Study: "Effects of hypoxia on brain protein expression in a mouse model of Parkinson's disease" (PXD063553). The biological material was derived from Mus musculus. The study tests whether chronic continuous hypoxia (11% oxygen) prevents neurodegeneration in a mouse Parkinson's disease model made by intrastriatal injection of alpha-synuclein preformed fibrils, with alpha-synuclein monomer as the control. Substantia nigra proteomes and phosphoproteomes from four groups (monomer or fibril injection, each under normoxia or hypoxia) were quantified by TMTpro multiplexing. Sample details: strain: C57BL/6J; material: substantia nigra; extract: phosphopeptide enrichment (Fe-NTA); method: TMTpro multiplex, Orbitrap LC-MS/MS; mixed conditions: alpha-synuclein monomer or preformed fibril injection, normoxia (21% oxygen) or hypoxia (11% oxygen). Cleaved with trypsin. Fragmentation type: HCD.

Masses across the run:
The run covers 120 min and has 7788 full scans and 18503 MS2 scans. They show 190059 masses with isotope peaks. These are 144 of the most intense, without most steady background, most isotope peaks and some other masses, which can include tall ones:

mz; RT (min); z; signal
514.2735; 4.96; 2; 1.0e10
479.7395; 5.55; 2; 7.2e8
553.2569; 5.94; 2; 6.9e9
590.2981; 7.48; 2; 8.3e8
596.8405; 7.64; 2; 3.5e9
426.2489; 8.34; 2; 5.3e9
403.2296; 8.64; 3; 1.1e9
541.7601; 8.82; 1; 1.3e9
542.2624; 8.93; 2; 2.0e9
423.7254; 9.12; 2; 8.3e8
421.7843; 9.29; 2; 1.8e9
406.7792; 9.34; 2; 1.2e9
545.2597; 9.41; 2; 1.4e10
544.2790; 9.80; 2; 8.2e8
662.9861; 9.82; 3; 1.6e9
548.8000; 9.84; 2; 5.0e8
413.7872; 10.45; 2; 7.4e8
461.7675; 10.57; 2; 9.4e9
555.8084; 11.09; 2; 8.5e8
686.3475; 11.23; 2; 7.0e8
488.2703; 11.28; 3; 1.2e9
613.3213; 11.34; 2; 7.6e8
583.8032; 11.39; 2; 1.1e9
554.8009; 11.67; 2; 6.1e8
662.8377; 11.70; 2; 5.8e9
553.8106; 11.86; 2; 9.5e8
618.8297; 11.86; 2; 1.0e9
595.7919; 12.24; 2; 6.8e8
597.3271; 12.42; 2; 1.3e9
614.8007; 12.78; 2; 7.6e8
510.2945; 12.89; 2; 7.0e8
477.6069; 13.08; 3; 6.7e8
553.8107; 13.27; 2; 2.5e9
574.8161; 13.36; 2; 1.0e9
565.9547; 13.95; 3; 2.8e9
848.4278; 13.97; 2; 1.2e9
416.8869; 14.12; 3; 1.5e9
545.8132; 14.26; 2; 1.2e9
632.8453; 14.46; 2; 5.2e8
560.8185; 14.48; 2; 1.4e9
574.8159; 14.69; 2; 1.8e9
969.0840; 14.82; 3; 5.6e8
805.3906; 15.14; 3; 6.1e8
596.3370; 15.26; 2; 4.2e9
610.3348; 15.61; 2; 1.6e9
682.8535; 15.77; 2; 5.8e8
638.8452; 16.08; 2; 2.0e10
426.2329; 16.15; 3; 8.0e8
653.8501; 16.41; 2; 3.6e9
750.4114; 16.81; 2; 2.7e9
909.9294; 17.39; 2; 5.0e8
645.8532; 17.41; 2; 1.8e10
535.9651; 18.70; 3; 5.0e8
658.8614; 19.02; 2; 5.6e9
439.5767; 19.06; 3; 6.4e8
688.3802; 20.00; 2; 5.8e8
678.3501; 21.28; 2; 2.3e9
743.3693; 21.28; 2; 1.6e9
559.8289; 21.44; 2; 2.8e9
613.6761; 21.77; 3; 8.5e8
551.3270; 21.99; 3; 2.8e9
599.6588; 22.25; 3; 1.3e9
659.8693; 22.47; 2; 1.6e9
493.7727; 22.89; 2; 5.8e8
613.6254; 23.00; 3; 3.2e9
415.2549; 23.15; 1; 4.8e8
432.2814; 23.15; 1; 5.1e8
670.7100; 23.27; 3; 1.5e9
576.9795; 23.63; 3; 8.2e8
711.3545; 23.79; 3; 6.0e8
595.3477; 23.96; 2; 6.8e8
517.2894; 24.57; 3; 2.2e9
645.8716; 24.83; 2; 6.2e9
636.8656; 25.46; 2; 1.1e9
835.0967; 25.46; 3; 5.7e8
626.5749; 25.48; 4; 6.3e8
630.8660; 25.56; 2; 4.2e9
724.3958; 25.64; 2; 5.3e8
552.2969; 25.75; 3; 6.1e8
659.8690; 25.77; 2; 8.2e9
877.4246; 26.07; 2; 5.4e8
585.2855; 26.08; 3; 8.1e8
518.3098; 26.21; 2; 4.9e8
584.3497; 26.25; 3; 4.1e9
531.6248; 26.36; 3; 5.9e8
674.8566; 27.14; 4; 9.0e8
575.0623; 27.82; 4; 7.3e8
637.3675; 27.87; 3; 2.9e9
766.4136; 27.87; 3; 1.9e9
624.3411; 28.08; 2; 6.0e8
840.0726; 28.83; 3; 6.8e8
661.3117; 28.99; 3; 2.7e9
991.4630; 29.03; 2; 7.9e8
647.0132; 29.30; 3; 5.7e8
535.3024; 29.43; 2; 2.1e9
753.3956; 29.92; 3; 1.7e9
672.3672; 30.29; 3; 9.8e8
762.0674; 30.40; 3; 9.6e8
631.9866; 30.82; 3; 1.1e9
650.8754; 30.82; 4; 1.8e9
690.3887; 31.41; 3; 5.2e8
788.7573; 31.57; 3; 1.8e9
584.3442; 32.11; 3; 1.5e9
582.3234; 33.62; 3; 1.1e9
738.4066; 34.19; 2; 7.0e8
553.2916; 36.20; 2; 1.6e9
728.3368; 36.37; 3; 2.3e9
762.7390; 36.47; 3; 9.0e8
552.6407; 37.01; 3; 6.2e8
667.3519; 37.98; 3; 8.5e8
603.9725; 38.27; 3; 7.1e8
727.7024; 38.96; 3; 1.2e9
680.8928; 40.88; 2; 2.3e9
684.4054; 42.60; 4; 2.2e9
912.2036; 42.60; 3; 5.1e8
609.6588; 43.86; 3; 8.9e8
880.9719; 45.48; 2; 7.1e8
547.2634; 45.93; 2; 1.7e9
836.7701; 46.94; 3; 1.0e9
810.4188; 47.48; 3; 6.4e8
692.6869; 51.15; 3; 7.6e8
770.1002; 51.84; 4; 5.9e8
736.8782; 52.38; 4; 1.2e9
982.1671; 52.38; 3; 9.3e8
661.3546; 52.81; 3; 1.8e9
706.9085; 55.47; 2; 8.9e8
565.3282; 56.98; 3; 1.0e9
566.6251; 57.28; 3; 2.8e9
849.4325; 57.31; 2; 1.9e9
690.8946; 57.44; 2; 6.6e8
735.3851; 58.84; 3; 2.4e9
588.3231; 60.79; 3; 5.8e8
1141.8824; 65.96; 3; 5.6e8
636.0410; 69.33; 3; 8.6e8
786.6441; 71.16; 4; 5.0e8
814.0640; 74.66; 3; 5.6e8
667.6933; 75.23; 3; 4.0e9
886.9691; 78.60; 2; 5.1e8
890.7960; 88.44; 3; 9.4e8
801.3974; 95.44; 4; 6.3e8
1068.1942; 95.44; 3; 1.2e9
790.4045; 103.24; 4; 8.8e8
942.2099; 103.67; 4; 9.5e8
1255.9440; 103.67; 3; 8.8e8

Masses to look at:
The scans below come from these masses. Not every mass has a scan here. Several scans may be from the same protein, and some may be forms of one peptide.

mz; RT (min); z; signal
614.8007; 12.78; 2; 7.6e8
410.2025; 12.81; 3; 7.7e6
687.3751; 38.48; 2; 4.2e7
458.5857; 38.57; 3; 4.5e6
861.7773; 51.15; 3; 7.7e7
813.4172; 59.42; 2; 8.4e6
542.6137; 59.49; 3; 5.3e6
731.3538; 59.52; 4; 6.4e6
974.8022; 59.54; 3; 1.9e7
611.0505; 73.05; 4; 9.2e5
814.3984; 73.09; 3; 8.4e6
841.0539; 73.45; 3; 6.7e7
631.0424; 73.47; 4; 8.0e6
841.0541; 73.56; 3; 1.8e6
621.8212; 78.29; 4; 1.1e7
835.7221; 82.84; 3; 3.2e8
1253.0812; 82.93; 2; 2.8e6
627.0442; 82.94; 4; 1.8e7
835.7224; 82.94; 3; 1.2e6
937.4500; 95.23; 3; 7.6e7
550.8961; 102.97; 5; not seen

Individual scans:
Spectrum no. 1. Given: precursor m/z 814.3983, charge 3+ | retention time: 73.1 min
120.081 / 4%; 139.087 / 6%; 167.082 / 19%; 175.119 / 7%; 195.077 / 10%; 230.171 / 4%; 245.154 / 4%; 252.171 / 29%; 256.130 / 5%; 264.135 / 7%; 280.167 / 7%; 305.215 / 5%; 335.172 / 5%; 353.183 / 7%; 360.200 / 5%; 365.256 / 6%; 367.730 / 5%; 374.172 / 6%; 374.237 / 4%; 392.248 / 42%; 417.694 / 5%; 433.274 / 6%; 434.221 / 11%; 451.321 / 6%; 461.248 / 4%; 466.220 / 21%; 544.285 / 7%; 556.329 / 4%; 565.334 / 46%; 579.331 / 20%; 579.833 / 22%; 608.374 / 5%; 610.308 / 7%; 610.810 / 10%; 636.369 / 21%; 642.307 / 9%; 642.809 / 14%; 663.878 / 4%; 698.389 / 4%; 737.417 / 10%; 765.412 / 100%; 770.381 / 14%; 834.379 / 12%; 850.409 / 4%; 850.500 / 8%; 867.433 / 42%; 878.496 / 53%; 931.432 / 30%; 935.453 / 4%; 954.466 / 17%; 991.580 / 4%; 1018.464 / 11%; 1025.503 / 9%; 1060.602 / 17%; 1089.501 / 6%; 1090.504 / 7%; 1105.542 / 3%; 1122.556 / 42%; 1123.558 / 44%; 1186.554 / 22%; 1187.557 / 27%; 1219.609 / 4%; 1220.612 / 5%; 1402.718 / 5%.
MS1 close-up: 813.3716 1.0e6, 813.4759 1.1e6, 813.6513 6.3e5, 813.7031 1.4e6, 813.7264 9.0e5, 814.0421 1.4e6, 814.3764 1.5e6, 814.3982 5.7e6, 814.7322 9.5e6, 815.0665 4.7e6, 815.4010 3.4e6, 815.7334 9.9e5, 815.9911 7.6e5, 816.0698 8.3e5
Putative peptide: (tmtpro)-SPFEIIS(ph)PPASPPEM(ox)TGQR - 0.99
From: Microtubule-associated protein 1A (Map1a, Q9QYR6)
Peak labels:
120.081: immonium F
175.119: y1
256.130: int. PAS
305.215: intact tag
353.183: int. PPAS
360.200: y3
374.172: int. PFE
392.248: b1
417.694: y7^2+
434.221: y8-CH4SO^2+
461.248: y4
466.220: y8^2+
544.285: y5-CH4SO
608.374: a3
610.308: y12-CH4SO^2+
636.369: b3
642.307: y12^2+
642.809: y12^2+ isotope
737.417: a4
765.412: b4
770.381: y7-CH4SO
834.379: y7
850.500: a5
867.433: y8-CH4SO
878.496: b5
931.432: y8
954.466: y9-CH4SO
991.580: b6
1018.464: y9
1025.503: y10-CH4SO
1060.602: b7-H3PO4
1089.501: y10
1090.504: y10 isotope
1122.556: y11-CH4SO
1123.558: y11-CH4SO isotope
1186.554: y11
1187.557: y11 isotope
1219.609: y12-CH4SO
1220.612: y12-CH4SO isotope

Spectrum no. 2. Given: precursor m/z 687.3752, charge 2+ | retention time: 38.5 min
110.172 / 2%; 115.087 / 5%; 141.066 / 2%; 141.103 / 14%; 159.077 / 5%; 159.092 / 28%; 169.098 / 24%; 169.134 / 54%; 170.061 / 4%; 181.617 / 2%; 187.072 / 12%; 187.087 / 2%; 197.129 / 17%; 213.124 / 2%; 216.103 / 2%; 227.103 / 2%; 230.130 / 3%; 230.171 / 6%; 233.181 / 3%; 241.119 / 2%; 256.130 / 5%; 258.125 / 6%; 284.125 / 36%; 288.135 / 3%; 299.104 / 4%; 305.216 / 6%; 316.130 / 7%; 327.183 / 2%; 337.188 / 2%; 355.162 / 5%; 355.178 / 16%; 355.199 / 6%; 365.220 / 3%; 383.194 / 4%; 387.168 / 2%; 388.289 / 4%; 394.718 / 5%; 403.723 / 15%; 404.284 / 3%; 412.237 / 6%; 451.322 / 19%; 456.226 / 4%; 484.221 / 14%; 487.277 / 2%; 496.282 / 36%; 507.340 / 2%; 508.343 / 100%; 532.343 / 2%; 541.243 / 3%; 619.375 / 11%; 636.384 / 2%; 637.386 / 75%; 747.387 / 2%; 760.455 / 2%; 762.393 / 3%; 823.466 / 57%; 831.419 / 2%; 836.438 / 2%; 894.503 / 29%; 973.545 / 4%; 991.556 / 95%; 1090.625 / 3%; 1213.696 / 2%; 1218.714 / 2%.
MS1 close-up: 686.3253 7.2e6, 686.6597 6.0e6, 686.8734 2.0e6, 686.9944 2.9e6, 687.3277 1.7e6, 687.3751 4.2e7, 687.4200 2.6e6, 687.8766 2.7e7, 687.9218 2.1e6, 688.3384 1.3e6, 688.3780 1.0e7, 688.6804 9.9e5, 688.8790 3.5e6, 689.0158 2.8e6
Putative peptide: GEPVPAWEGK(tmtpro) - 0.99
From: Microtubule-associated protein 1A (Map1a, Q9QYR6)
Peak labels:
141.103: int. PA-CO
159.077: a2
159.092: immonium W
169.098: int. PA
169.134: int. PV-CO
187.072: b2
197.129: int. PV
227.103: int. EP
230.130: int. AW-CO
256.130: a3
258.125: int. AW
284.125: b3
288.135: int. WE-CO
305.216: intact tag
316.130: int. WE
355.178: int. PAW
355.199: a4
365.220: int. PVPA
383.194: b4
387.168: int. AWE
451.322: y1
484.221: int. PAWE
487.277: y6-H2O^2+
496.282: y6^2+
508.343: y2
541.243: int. PAWEG
619.375: y3-H2O
637.386: y3
823.466: y4
894.503: y5
973.545: y6-H2O
991.556: y6
1090.625: y7

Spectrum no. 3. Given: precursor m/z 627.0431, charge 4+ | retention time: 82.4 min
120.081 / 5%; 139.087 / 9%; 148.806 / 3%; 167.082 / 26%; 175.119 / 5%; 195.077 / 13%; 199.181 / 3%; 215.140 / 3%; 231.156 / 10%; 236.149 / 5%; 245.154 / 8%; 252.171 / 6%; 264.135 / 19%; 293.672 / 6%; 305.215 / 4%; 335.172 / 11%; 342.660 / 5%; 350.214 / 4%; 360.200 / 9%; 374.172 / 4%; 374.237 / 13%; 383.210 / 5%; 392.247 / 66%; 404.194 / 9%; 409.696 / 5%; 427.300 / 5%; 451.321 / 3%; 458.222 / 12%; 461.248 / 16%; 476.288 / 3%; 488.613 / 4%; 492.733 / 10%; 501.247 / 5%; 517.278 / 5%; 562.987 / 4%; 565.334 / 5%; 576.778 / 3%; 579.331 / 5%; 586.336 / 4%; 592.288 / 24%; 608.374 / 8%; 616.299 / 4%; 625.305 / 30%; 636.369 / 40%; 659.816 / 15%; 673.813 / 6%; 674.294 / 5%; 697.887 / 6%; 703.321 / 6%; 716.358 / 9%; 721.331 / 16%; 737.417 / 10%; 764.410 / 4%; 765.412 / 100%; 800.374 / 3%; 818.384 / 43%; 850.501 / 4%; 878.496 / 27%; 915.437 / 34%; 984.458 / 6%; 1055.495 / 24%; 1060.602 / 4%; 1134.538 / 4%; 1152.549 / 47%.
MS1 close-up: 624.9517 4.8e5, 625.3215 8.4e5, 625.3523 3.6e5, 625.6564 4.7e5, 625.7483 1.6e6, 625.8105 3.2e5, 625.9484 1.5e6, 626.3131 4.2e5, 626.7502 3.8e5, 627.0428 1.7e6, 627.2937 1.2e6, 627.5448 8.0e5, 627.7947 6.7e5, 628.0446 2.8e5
Compared with scan 1, the neutral mass is about 63.97 Da heavier. Recurring here: that scan's b1, b3, b4, b5, y1, y3 and y4. Shifted by that mass, divided by the ion's charge: scan 1's y12^2+ to 674.294.
Putative peptide: (tmtpro)-SPFEIIS(ph)PPAS(ph)PPEMTGQR - 0.99
From: Microtubule-associated protein 1A (Map1a, Q9QYR6)
Peak labels:
120.081: immonium F
175.119: y1
305.215: intact tag
360.200: y3
374.172: int. PFE
392.247: b1
409.696: y7^2+
458.222: y8^2+
461.248: y4
492.733: y9-H3PO4^2+
576.778: y11-H3PO4^2+
592.288: y5
608.374: a3
625.305: y12-H3PO4^2+
636.369: b3
674.294: y12^2+
703.321: y6-H2O
721.331: y6
737.417: a4
765.412: b4
800.374: y7-H2O
818.384: y7
850.501: a5
878.496: b5
915.437: y8
984.458: y9-H3PO4
1055.495: y10-H3PO4
1060.602: b7-H3PO4
1152.549: y11-H3PO4

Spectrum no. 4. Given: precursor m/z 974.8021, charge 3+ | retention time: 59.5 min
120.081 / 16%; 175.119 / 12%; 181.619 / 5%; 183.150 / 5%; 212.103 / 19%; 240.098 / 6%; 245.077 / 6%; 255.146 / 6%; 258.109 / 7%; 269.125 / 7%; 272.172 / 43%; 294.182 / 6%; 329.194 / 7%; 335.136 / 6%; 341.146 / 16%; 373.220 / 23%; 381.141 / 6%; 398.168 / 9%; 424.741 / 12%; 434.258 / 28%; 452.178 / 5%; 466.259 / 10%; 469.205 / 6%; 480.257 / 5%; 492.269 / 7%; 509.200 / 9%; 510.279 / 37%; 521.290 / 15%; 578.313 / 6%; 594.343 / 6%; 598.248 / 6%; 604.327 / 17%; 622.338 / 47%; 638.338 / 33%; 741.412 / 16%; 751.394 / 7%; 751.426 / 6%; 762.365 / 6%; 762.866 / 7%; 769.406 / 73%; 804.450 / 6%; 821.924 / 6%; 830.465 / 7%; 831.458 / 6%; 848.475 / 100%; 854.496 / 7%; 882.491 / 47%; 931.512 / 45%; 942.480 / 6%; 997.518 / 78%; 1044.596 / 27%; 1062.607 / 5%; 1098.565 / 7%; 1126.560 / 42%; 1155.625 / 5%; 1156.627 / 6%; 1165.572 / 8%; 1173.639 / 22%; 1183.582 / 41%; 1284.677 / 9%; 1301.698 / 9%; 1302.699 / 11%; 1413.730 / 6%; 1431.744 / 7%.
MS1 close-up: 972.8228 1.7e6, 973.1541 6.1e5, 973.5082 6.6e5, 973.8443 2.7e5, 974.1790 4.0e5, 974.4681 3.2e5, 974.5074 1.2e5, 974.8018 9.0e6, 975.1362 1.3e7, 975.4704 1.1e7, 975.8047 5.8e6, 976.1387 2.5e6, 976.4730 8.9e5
Putative peptide: (tmtpro)-ESTFLDEGPNEQEIT(ph)PLQHTPR - 0.99
From: Microtubule-associated protein 1A (Map1a, Q9QYR6)
Peak labels:
120.081: immonium F
175.119: y1
212.103: int. PN
240.098: int. EQ-H2O
245.077: int. DE
255.146: y2-NH3
258.109: int. EQ
269.125: int. GPN
272.172: y2
341.146: int. PNE
373.220: y3
398.168: int. EGPN
424.741: y7^2+
434.258: b1
466.259: y8-H3PO4^2+
469.205: int. PNEQ
480.257: int. LQHT
492.269: y4-H2O
510.279: y4
521.290: b2
594.343: a3
598.248: int. PNEQE
604.327: b3-H2O
622.338: b3
638.338: y5
741.412: a4
751.394: b4-H2O
751.426: y6
769.406: b4
830.465: y7-H2O
848.475: y7
854.496: a5
882.491: b5
931.512: y8-H3PO4
997.518: b6
1044.596: y9-H3PO4
1098.565: a7
1126.560: b7
1165.572: b8-H2O
1173.639: y10-H3PO4
1183.582: b8
1301.698: y11-H3PO4
1302.699: y11-H3PO4 isotope

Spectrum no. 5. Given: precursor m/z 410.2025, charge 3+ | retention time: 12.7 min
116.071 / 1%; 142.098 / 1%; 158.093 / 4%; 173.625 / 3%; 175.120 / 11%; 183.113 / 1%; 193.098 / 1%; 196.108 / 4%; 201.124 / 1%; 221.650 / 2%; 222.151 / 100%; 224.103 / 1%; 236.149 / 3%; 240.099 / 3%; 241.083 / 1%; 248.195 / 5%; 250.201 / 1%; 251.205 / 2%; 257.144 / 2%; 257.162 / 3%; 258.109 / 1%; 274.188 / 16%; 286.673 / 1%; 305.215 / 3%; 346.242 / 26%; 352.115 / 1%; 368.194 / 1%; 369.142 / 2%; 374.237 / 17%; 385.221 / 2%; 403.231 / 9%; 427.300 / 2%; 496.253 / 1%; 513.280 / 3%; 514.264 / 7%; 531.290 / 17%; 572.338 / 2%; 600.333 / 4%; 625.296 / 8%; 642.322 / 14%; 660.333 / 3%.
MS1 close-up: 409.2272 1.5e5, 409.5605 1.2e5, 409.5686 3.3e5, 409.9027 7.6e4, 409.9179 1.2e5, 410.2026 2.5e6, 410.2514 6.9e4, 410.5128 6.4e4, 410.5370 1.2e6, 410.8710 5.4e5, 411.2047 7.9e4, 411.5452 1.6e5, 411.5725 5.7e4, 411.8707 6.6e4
Putative peptide: (tmtpro)-S(ph)PEQEVR - 0.99
From: Microtubule-associated protein 1A (Map1a, Q9QYR6)
Peak labels:
158.093: y1-NH3
175.120: y1
257.144: y4-H2O^2+
257.162: y2-NH3
274.188: y2
305.215: intact tag
385.221: y3-H2O
403.231: y3
513.280: y4-H2O
514.264: y4-NH3
531.290: y4
600.333: b3-H3PO4
642.322: y5-H2O
660.333: y5

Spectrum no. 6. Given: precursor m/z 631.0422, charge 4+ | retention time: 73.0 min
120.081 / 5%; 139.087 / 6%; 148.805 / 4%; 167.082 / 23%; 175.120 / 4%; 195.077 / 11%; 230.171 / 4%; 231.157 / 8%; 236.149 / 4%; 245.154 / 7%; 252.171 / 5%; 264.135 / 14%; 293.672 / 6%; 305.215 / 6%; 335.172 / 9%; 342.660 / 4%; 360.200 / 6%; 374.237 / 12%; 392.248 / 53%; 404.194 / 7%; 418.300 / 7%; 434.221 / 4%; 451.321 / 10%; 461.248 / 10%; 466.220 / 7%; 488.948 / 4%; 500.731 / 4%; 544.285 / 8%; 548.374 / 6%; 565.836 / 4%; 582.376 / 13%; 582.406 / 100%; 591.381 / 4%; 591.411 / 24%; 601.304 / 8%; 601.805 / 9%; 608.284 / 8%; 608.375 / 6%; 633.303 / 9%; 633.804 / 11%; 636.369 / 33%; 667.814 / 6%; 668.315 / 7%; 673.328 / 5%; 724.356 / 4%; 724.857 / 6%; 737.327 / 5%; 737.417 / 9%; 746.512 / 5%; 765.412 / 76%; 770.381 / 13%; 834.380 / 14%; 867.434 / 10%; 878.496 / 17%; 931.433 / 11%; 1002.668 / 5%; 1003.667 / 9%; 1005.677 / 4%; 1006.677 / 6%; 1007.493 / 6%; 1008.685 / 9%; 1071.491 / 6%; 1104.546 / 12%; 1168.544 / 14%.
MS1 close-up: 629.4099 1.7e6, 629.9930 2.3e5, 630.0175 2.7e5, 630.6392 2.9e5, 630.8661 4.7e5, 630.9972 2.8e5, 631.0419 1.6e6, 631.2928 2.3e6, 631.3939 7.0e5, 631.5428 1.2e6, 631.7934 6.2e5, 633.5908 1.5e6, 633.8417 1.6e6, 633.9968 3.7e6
Compared with scan 1, this peptide measures about 79.97 Da heavier. Shared peaks include scan 1's b4, b5, y1, y3, y4, y7, y8 and y8^2+.
Putative peptide: (tmtpro)-SPFEIIS(ph)PPAS(ph)PPEM(ox)TGQR - 0.99
From: Microtubule-associated protein 1A (Map1a, Q9QYR6)
Peak labels:
120.081: immonium F
175.120: y1
305.215: intact tag
360.200: y3
392.248: b1
434.221: y8-CH4SO^2+
461.248: y4
466.220: y8^2+
500.731: y9-H3PO4^2+
544.285: y5-CH4SO
608.284: y5
608.375: a3
633.303: y12-H3PO4^2+
633.804: y12-H3PO4^2+ isotope
636.369: b3
673.328: y6-CH4SO
737.327: y6
737.417: a4
765.412: b4
770.381: y7-CH4SO
834.380: y7
867.434: y8-CH4SO
878.496: b5
931.433: y8
1071.491: y10-H3PO4
1168.544: y11-H3PO4

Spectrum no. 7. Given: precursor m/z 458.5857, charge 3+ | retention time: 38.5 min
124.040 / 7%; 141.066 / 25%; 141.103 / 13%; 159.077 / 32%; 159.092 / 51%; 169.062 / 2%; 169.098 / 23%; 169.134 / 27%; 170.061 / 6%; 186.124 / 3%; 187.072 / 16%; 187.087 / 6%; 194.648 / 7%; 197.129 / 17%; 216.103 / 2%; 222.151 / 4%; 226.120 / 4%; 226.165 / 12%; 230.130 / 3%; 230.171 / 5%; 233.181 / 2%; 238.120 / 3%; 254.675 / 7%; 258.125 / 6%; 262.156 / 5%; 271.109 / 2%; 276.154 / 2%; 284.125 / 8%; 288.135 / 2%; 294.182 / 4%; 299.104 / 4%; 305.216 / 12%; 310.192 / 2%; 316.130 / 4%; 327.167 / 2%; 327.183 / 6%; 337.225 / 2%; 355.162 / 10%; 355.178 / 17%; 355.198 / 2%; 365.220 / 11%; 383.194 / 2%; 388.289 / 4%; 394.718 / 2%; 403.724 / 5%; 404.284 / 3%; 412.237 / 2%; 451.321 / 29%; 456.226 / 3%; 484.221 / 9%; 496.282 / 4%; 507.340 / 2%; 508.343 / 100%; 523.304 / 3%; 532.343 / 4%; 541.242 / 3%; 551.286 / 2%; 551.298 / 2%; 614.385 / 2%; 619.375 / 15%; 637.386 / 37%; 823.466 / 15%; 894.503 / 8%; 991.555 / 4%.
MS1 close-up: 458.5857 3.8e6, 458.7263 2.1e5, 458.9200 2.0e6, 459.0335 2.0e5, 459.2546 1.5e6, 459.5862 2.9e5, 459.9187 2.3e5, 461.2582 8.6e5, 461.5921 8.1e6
Same neutral mass as scan 2, in a different charge state and at about the same time. Shared peaks include that scan's b4, y1, y2, y3, y4, y5, y6 and y6^2+.
Putative peptide: GEPVPAWEGK(tmtpro) - 0.99
From: Microtubule-associated protein 1A (Map1a, Q9QYR6)
Peak labels:
141.103: int. PA-CO
159.077: a2
159.092: immonium W
169.062: b2-H2O
169.098: int. PA
169.134: int. PV-CO
187.072: b2
197.129: int. PV
226.165: y1^2+
230.130: int. AW-CO
254.675: y2^2+
258.125: int. AW
284.125: b3
288.135: int. WE-CO
294.182: int. PVP
305.216: intact tag
310.192: y3-H2O^2+
316.130: int. WE
355.178: int. PAW
355.198: a4
365.220: int. PVPA
383.194: b4
403.724: y4-NH3^2+
412.237: y4^2+
451.321: y1
484.221: int. PAWE
496.282: y6^2+
508.343: y2
541.242: int. PAWEG
551.286: b6
551.298: int. PVPAW
619.375: y3-H2O
637.386: y3
823.466: y4
894.503: y5
991.555: y6

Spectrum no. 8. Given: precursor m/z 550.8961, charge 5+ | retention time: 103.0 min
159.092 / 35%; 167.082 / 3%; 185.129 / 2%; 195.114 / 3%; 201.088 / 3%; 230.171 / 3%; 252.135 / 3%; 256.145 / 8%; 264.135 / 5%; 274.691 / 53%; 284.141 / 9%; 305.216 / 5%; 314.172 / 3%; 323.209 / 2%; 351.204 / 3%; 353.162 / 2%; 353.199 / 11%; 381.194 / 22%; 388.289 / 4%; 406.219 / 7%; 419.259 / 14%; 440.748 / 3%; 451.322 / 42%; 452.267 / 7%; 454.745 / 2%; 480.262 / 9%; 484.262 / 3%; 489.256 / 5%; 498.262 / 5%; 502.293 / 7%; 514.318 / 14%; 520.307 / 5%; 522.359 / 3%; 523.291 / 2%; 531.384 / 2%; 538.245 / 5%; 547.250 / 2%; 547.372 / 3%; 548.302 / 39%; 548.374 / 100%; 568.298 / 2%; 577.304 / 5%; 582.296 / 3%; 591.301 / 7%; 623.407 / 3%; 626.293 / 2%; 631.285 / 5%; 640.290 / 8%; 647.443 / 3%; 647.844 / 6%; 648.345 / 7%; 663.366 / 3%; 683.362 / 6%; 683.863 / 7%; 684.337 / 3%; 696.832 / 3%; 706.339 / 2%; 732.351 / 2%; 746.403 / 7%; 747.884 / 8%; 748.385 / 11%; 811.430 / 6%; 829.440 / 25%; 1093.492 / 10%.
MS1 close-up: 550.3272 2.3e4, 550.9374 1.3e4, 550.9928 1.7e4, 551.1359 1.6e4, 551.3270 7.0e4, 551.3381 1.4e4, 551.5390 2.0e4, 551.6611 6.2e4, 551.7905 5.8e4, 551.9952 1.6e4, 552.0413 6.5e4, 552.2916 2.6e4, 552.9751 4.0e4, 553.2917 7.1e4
Putative peptide: (tmtpro)-NEPTT(ph)PSWLAEIPPWVPK(tmtpro) - 0.85 or another sequence or form - 0.15
From: Microtubule-associated protein 1A (Map1a, Q9QYR6)
Peak labels:
159.092: immonium W
185.129: int. LA
195.114: int. PP
201.088: int. AE
256.145: int. PW-CO
274.691: y2^2+
284.141: int. PW
305.216: intact tag
314.172: int. LAE
381.194: int. PPW
419.259: b1
451.322: y1
480.262: int. PPWV
514.318: y6^2+
520.307: a2
548.302: b2
548.374: y2
647.443: y3
684.337: int. PSWLAE
746.403: b4
829.440: b5-H3PO4
1093.492: b7-H2O

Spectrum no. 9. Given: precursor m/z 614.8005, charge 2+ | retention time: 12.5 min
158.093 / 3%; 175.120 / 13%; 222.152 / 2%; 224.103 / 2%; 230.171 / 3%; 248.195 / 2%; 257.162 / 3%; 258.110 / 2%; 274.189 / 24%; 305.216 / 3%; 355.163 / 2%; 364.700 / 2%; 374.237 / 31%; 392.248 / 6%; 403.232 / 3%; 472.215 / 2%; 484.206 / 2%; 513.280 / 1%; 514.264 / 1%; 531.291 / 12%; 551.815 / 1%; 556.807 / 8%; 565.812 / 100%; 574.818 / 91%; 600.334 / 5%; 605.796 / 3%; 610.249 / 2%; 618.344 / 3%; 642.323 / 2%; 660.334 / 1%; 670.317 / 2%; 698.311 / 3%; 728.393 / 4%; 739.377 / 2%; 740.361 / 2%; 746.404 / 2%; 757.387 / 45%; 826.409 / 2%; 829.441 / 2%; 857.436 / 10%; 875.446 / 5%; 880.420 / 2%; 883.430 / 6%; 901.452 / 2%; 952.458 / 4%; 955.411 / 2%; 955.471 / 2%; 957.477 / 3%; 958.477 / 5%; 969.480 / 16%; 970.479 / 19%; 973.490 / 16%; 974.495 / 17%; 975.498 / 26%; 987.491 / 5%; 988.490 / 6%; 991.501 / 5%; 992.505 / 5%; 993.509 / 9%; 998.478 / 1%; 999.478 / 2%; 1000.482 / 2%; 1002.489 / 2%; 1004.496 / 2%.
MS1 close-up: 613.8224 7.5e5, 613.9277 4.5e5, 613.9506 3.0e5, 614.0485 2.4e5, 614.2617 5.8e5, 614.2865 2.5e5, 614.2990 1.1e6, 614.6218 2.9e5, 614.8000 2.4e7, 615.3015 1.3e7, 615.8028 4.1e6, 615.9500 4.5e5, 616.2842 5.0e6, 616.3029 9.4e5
Same neutral mass as scan 5, in a different charge state and at about the same time. The peaks in common include scan 5's y1, y2, y3, y4 and y5.
Putative peptide: (tmtpro)-S(ph)PEQEVR - 0.99
From: Microtubule-associated protein 1A (Map1a, Q9QYR6)
Peak labels:
158.093: y1-NH3
175.120: y1
257.162: y2-NH3
258.110: int. EQ
274.189: y2
305.216: intact tag
355.163: int. PEQ
403.232: y3
472.215: b1
484.206: int. PEQE
513.280: y4-H2O
514.264: y4-NH3
531.291: y4
565.812: precursor-H3PO4^2+
600.334: b3-H3PO4
605.796: precursor-H2O^2+
642.323: y5-H2O
660.334: y5
670.317: a3
698.311: b3
728.393: b4-H3PO4
739.377: y6-H2O
740.361: y6-NH3
757.387: y6
857.436: b5-H3PO4
955.411: b5

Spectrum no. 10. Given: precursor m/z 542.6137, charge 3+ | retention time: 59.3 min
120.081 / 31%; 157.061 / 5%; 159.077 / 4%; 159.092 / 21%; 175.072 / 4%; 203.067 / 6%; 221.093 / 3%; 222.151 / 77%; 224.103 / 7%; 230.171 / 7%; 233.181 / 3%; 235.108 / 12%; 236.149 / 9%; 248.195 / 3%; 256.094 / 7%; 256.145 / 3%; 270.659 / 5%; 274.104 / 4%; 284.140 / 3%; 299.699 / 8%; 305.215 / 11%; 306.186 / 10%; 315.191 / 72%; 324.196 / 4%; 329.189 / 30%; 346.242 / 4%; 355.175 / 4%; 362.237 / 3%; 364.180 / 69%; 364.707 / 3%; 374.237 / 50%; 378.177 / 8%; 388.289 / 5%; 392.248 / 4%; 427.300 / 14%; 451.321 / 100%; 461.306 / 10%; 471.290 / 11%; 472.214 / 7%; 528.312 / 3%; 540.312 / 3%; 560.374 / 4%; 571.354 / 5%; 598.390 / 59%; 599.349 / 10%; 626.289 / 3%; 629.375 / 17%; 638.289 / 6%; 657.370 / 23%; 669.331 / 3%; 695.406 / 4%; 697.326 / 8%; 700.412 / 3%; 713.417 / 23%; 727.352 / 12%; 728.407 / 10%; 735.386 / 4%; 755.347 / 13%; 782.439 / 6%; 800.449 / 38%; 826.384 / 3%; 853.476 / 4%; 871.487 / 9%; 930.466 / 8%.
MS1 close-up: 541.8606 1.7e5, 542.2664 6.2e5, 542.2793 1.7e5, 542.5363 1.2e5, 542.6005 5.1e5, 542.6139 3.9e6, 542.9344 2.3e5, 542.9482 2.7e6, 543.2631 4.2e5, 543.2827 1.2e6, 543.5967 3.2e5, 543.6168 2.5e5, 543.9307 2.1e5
Putative peptide: (tmtpro)-S(ph)PWASDFK(tmtpro) - 0.99
From: Microtubule-associated protein 1A (Map1a, Q9QYR6)
Peak labels:
120.081: immonium F
159.077: int. AS
159.092: immonium W
175.072: int. SD-CO
203.067: int. SD
256.094: int. ASD-H2O
256.145: int. PW-CO
274.104: int. ASD
284.140: int. PW
299.699: y2^2+
305.215: intact tag
355.175: int. PWA
451.321: y1
471.290: b2-H3PO4
472.214: b1
598.390: y2
657.370: b3-H3PO4
695.406: y3-H2O
713.417: y3
727.352: a3
728.407: b4-H3PO4
755.347: b3
782.439: y4-H2O
800.449: y4
826.384: b4
853.476: y5-H2O
871.487: y5
930.466: b6-H3PO4

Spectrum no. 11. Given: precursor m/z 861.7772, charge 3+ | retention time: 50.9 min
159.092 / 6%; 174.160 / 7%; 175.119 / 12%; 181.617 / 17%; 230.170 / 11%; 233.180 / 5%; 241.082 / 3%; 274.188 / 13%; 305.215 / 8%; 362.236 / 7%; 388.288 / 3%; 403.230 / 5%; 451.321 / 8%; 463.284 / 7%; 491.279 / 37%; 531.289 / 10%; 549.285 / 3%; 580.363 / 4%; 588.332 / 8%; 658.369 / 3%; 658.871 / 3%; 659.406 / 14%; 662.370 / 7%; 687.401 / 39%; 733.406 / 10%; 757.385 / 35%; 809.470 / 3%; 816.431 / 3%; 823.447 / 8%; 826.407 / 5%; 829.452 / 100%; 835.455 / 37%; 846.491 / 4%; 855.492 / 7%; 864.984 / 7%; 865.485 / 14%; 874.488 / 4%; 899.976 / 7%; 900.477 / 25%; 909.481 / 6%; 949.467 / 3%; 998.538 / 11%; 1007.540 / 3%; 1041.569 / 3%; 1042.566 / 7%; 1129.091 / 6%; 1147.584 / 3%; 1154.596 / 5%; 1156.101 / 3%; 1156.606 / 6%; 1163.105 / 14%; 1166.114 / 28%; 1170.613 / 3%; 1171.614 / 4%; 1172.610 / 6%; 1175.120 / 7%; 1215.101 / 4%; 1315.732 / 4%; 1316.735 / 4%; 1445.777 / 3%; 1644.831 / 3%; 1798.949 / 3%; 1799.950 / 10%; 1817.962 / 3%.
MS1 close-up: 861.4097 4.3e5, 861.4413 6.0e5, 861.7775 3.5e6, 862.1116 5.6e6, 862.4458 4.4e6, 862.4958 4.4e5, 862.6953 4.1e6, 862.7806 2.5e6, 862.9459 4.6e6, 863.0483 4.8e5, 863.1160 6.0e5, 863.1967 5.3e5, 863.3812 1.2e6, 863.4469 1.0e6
Compared with scan 9, the neutral mass is about 1354.72 Da heavier. The peaks in common include that scan's y1, y2, y3, y4 and y6.
Putative peptide: (tmtpro)-GEPVPAWEGK(tmtpro)S(ph)PEQEVR - 0.99
From: Microtubule-associated protein 1A (Map1a, Q9QYR6)
Peak labels:
159.092: immonium W
175.119: y1
274.188: y2
305.215: intact tag
362.236: b1
403.230: y3
463.284: a2
491.279: b2
531.289: y4
588.332: b3
658.369: y9-H3PO4^2+
658.871: y9-H3PO4^2+ isotope
659.406: a4
687.401: b4
757.385: y6
826.407: y7-H3PO4
855.492: b6
864.984: b11-H3PO4^2+
865.485: b11-H3PO4^2+ isotope
899.976: y13-H3PO4^2+
1041.569: b7
1170.613: b8
1171.614: b8 isotope
1315.732: y9-H3PO4
1316.735: y9-H3PO4 isotope
1798.949: y13-H3PO4

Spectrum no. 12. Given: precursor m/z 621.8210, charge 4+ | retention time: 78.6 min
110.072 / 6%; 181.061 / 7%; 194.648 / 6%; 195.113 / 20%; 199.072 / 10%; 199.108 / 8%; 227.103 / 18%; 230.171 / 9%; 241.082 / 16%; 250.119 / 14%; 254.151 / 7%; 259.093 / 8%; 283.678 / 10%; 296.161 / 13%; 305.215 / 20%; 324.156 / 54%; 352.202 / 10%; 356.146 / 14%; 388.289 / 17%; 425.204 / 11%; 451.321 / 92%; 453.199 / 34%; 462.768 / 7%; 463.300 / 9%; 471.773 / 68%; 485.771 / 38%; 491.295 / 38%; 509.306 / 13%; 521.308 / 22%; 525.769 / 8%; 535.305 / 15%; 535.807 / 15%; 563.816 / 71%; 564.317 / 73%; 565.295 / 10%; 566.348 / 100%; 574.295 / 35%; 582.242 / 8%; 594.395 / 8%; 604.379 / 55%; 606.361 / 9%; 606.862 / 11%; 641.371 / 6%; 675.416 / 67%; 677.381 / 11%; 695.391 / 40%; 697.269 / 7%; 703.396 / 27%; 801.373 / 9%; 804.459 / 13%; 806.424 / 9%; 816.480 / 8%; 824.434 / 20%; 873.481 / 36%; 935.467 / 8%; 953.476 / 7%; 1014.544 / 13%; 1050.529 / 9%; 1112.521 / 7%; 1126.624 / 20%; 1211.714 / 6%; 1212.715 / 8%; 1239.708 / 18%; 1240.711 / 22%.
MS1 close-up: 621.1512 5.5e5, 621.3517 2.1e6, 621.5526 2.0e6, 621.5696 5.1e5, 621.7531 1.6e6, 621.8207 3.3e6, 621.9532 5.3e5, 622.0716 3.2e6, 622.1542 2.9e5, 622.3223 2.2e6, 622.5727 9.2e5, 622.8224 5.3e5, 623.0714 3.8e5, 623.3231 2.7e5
Putative peptide: (tmtpro)-WLAES(ph)PVGLPPEEEDK(tmtpro) - 0.99
From: Microtubule-associated protein 1A (Map1a, Q9QYR6)
Peak labels:
195.113: int. PP
199.108: int. PE-CO
227.103: int. PE
241.082: int. EE-H2O
254.151: int. PVG
259.093: int. EE
283.678: y2^2+
305.215: intact tag
324.156: int. PPE
356.146: int. PEE
451.321: y1
453.199: int. PPEE
463.300: a1
491.295: b1
525.769: y6^2+
565.295: y7-H2O^2+
566.348: y2
574.295: y7^2+
582.242: int. PPEEE
604.379: b2
675.416: b3
677.381: y3-H2O
695.391: y3
697.269: int. PPEEED
804.459: b4
806.424: y4-H2O
824.434: y4
873.481: b5-H3PO4
935.467: y5-H2O
953.476: y5
1050.529: y6
1126.624: b8-H3PO4
1239.708: b9-H3PO4
1240.711: b9-H3PO4 isotope

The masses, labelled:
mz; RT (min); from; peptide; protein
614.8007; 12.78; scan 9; (tmtpro)-S(ph)PEQEVR; Map1a
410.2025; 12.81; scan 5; (tmtpro)-S(ph)PEQEVR; Map1a
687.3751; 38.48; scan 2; GEPVPAWEGK(tmtpro); Map1a
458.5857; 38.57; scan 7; GEPVPAWEGK(tmtpro); Map1a
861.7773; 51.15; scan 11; (tmtpro)-GEPVPAWEGK(tmtpro)S(ph)PEQEVR; Map1a
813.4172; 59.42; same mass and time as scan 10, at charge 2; (tmtpro)-S(ph)PWASDFK(tmtpro); Map1a
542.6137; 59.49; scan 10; (tmtpro)-S(ph)PWASDFK(tmtpro); Map1a
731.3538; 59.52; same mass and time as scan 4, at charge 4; (tmtpro)-ESTFLDEGPNEQEIT(ph)PLQHTPR; Map1a
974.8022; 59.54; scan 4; (tmtpro)-ESTFLDEGPNEQEIT(ph)PLQHTPR; Map1a
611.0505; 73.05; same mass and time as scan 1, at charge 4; (tmtpro)-SPFEIIS(ph)PPASPPEM(ox)TGQR; Map1a
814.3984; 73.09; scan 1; (tmtpro)-SPFEIIS(ph)PPASPPEM(ox)TGQR; Map1a
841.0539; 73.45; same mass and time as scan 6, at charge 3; (tmtpro)-SPFEIIS(ph)PPAS(ph)PPEM(ox)TGQR; Map1a
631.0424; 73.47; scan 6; (tmtpro)-SPFEIIS(ph)PPAS(ph)PPEM(ox)TGQR; Map1a
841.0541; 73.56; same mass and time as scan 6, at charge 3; (tmtpro)-SPFEIIS(ph)PPAS(ph)PPEM(ox)TGQR; Map1a
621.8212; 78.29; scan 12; (tmtpro)-WLAES(ph)PVGLPPEEEDK(tmtpro); Map1a
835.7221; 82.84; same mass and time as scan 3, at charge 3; (tmtpro)-SPFEIIS(ph)PPAS(ph)PPEMTGQR; Map1a
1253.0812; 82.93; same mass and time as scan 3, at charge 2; (tmtpro)-SPFEIIS(ph)PPAS(ph)PPEMTGQR; Map1a
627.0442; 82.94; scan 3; (tmtpro)-SPFEIIS(ph)PPAS(ph)PPEMTGQR; Map1a
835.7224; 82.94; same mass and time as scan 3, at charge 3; (tmtpro)-SPFEIIS(ph)PPAS(ph)PPEMTGQR; Map1a
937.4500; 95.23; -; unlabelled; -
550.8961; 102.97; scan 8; (tmtpro)-NEPTT(ph)PSWLAEIPPWVPK(tmtpro); Map1a

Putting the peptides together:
- Scans 1, 2, 3, 4, 5, 6, 7, 8, 9, 10, 11 and 12: 8 peptides of Microtubule-associated protein 1A (Map1a, Q9QYR6). These scans cover residues 1638-1654, 1698-1727, 1743-1758, 1762-1780 and 1802-1819 of its 2776 residues.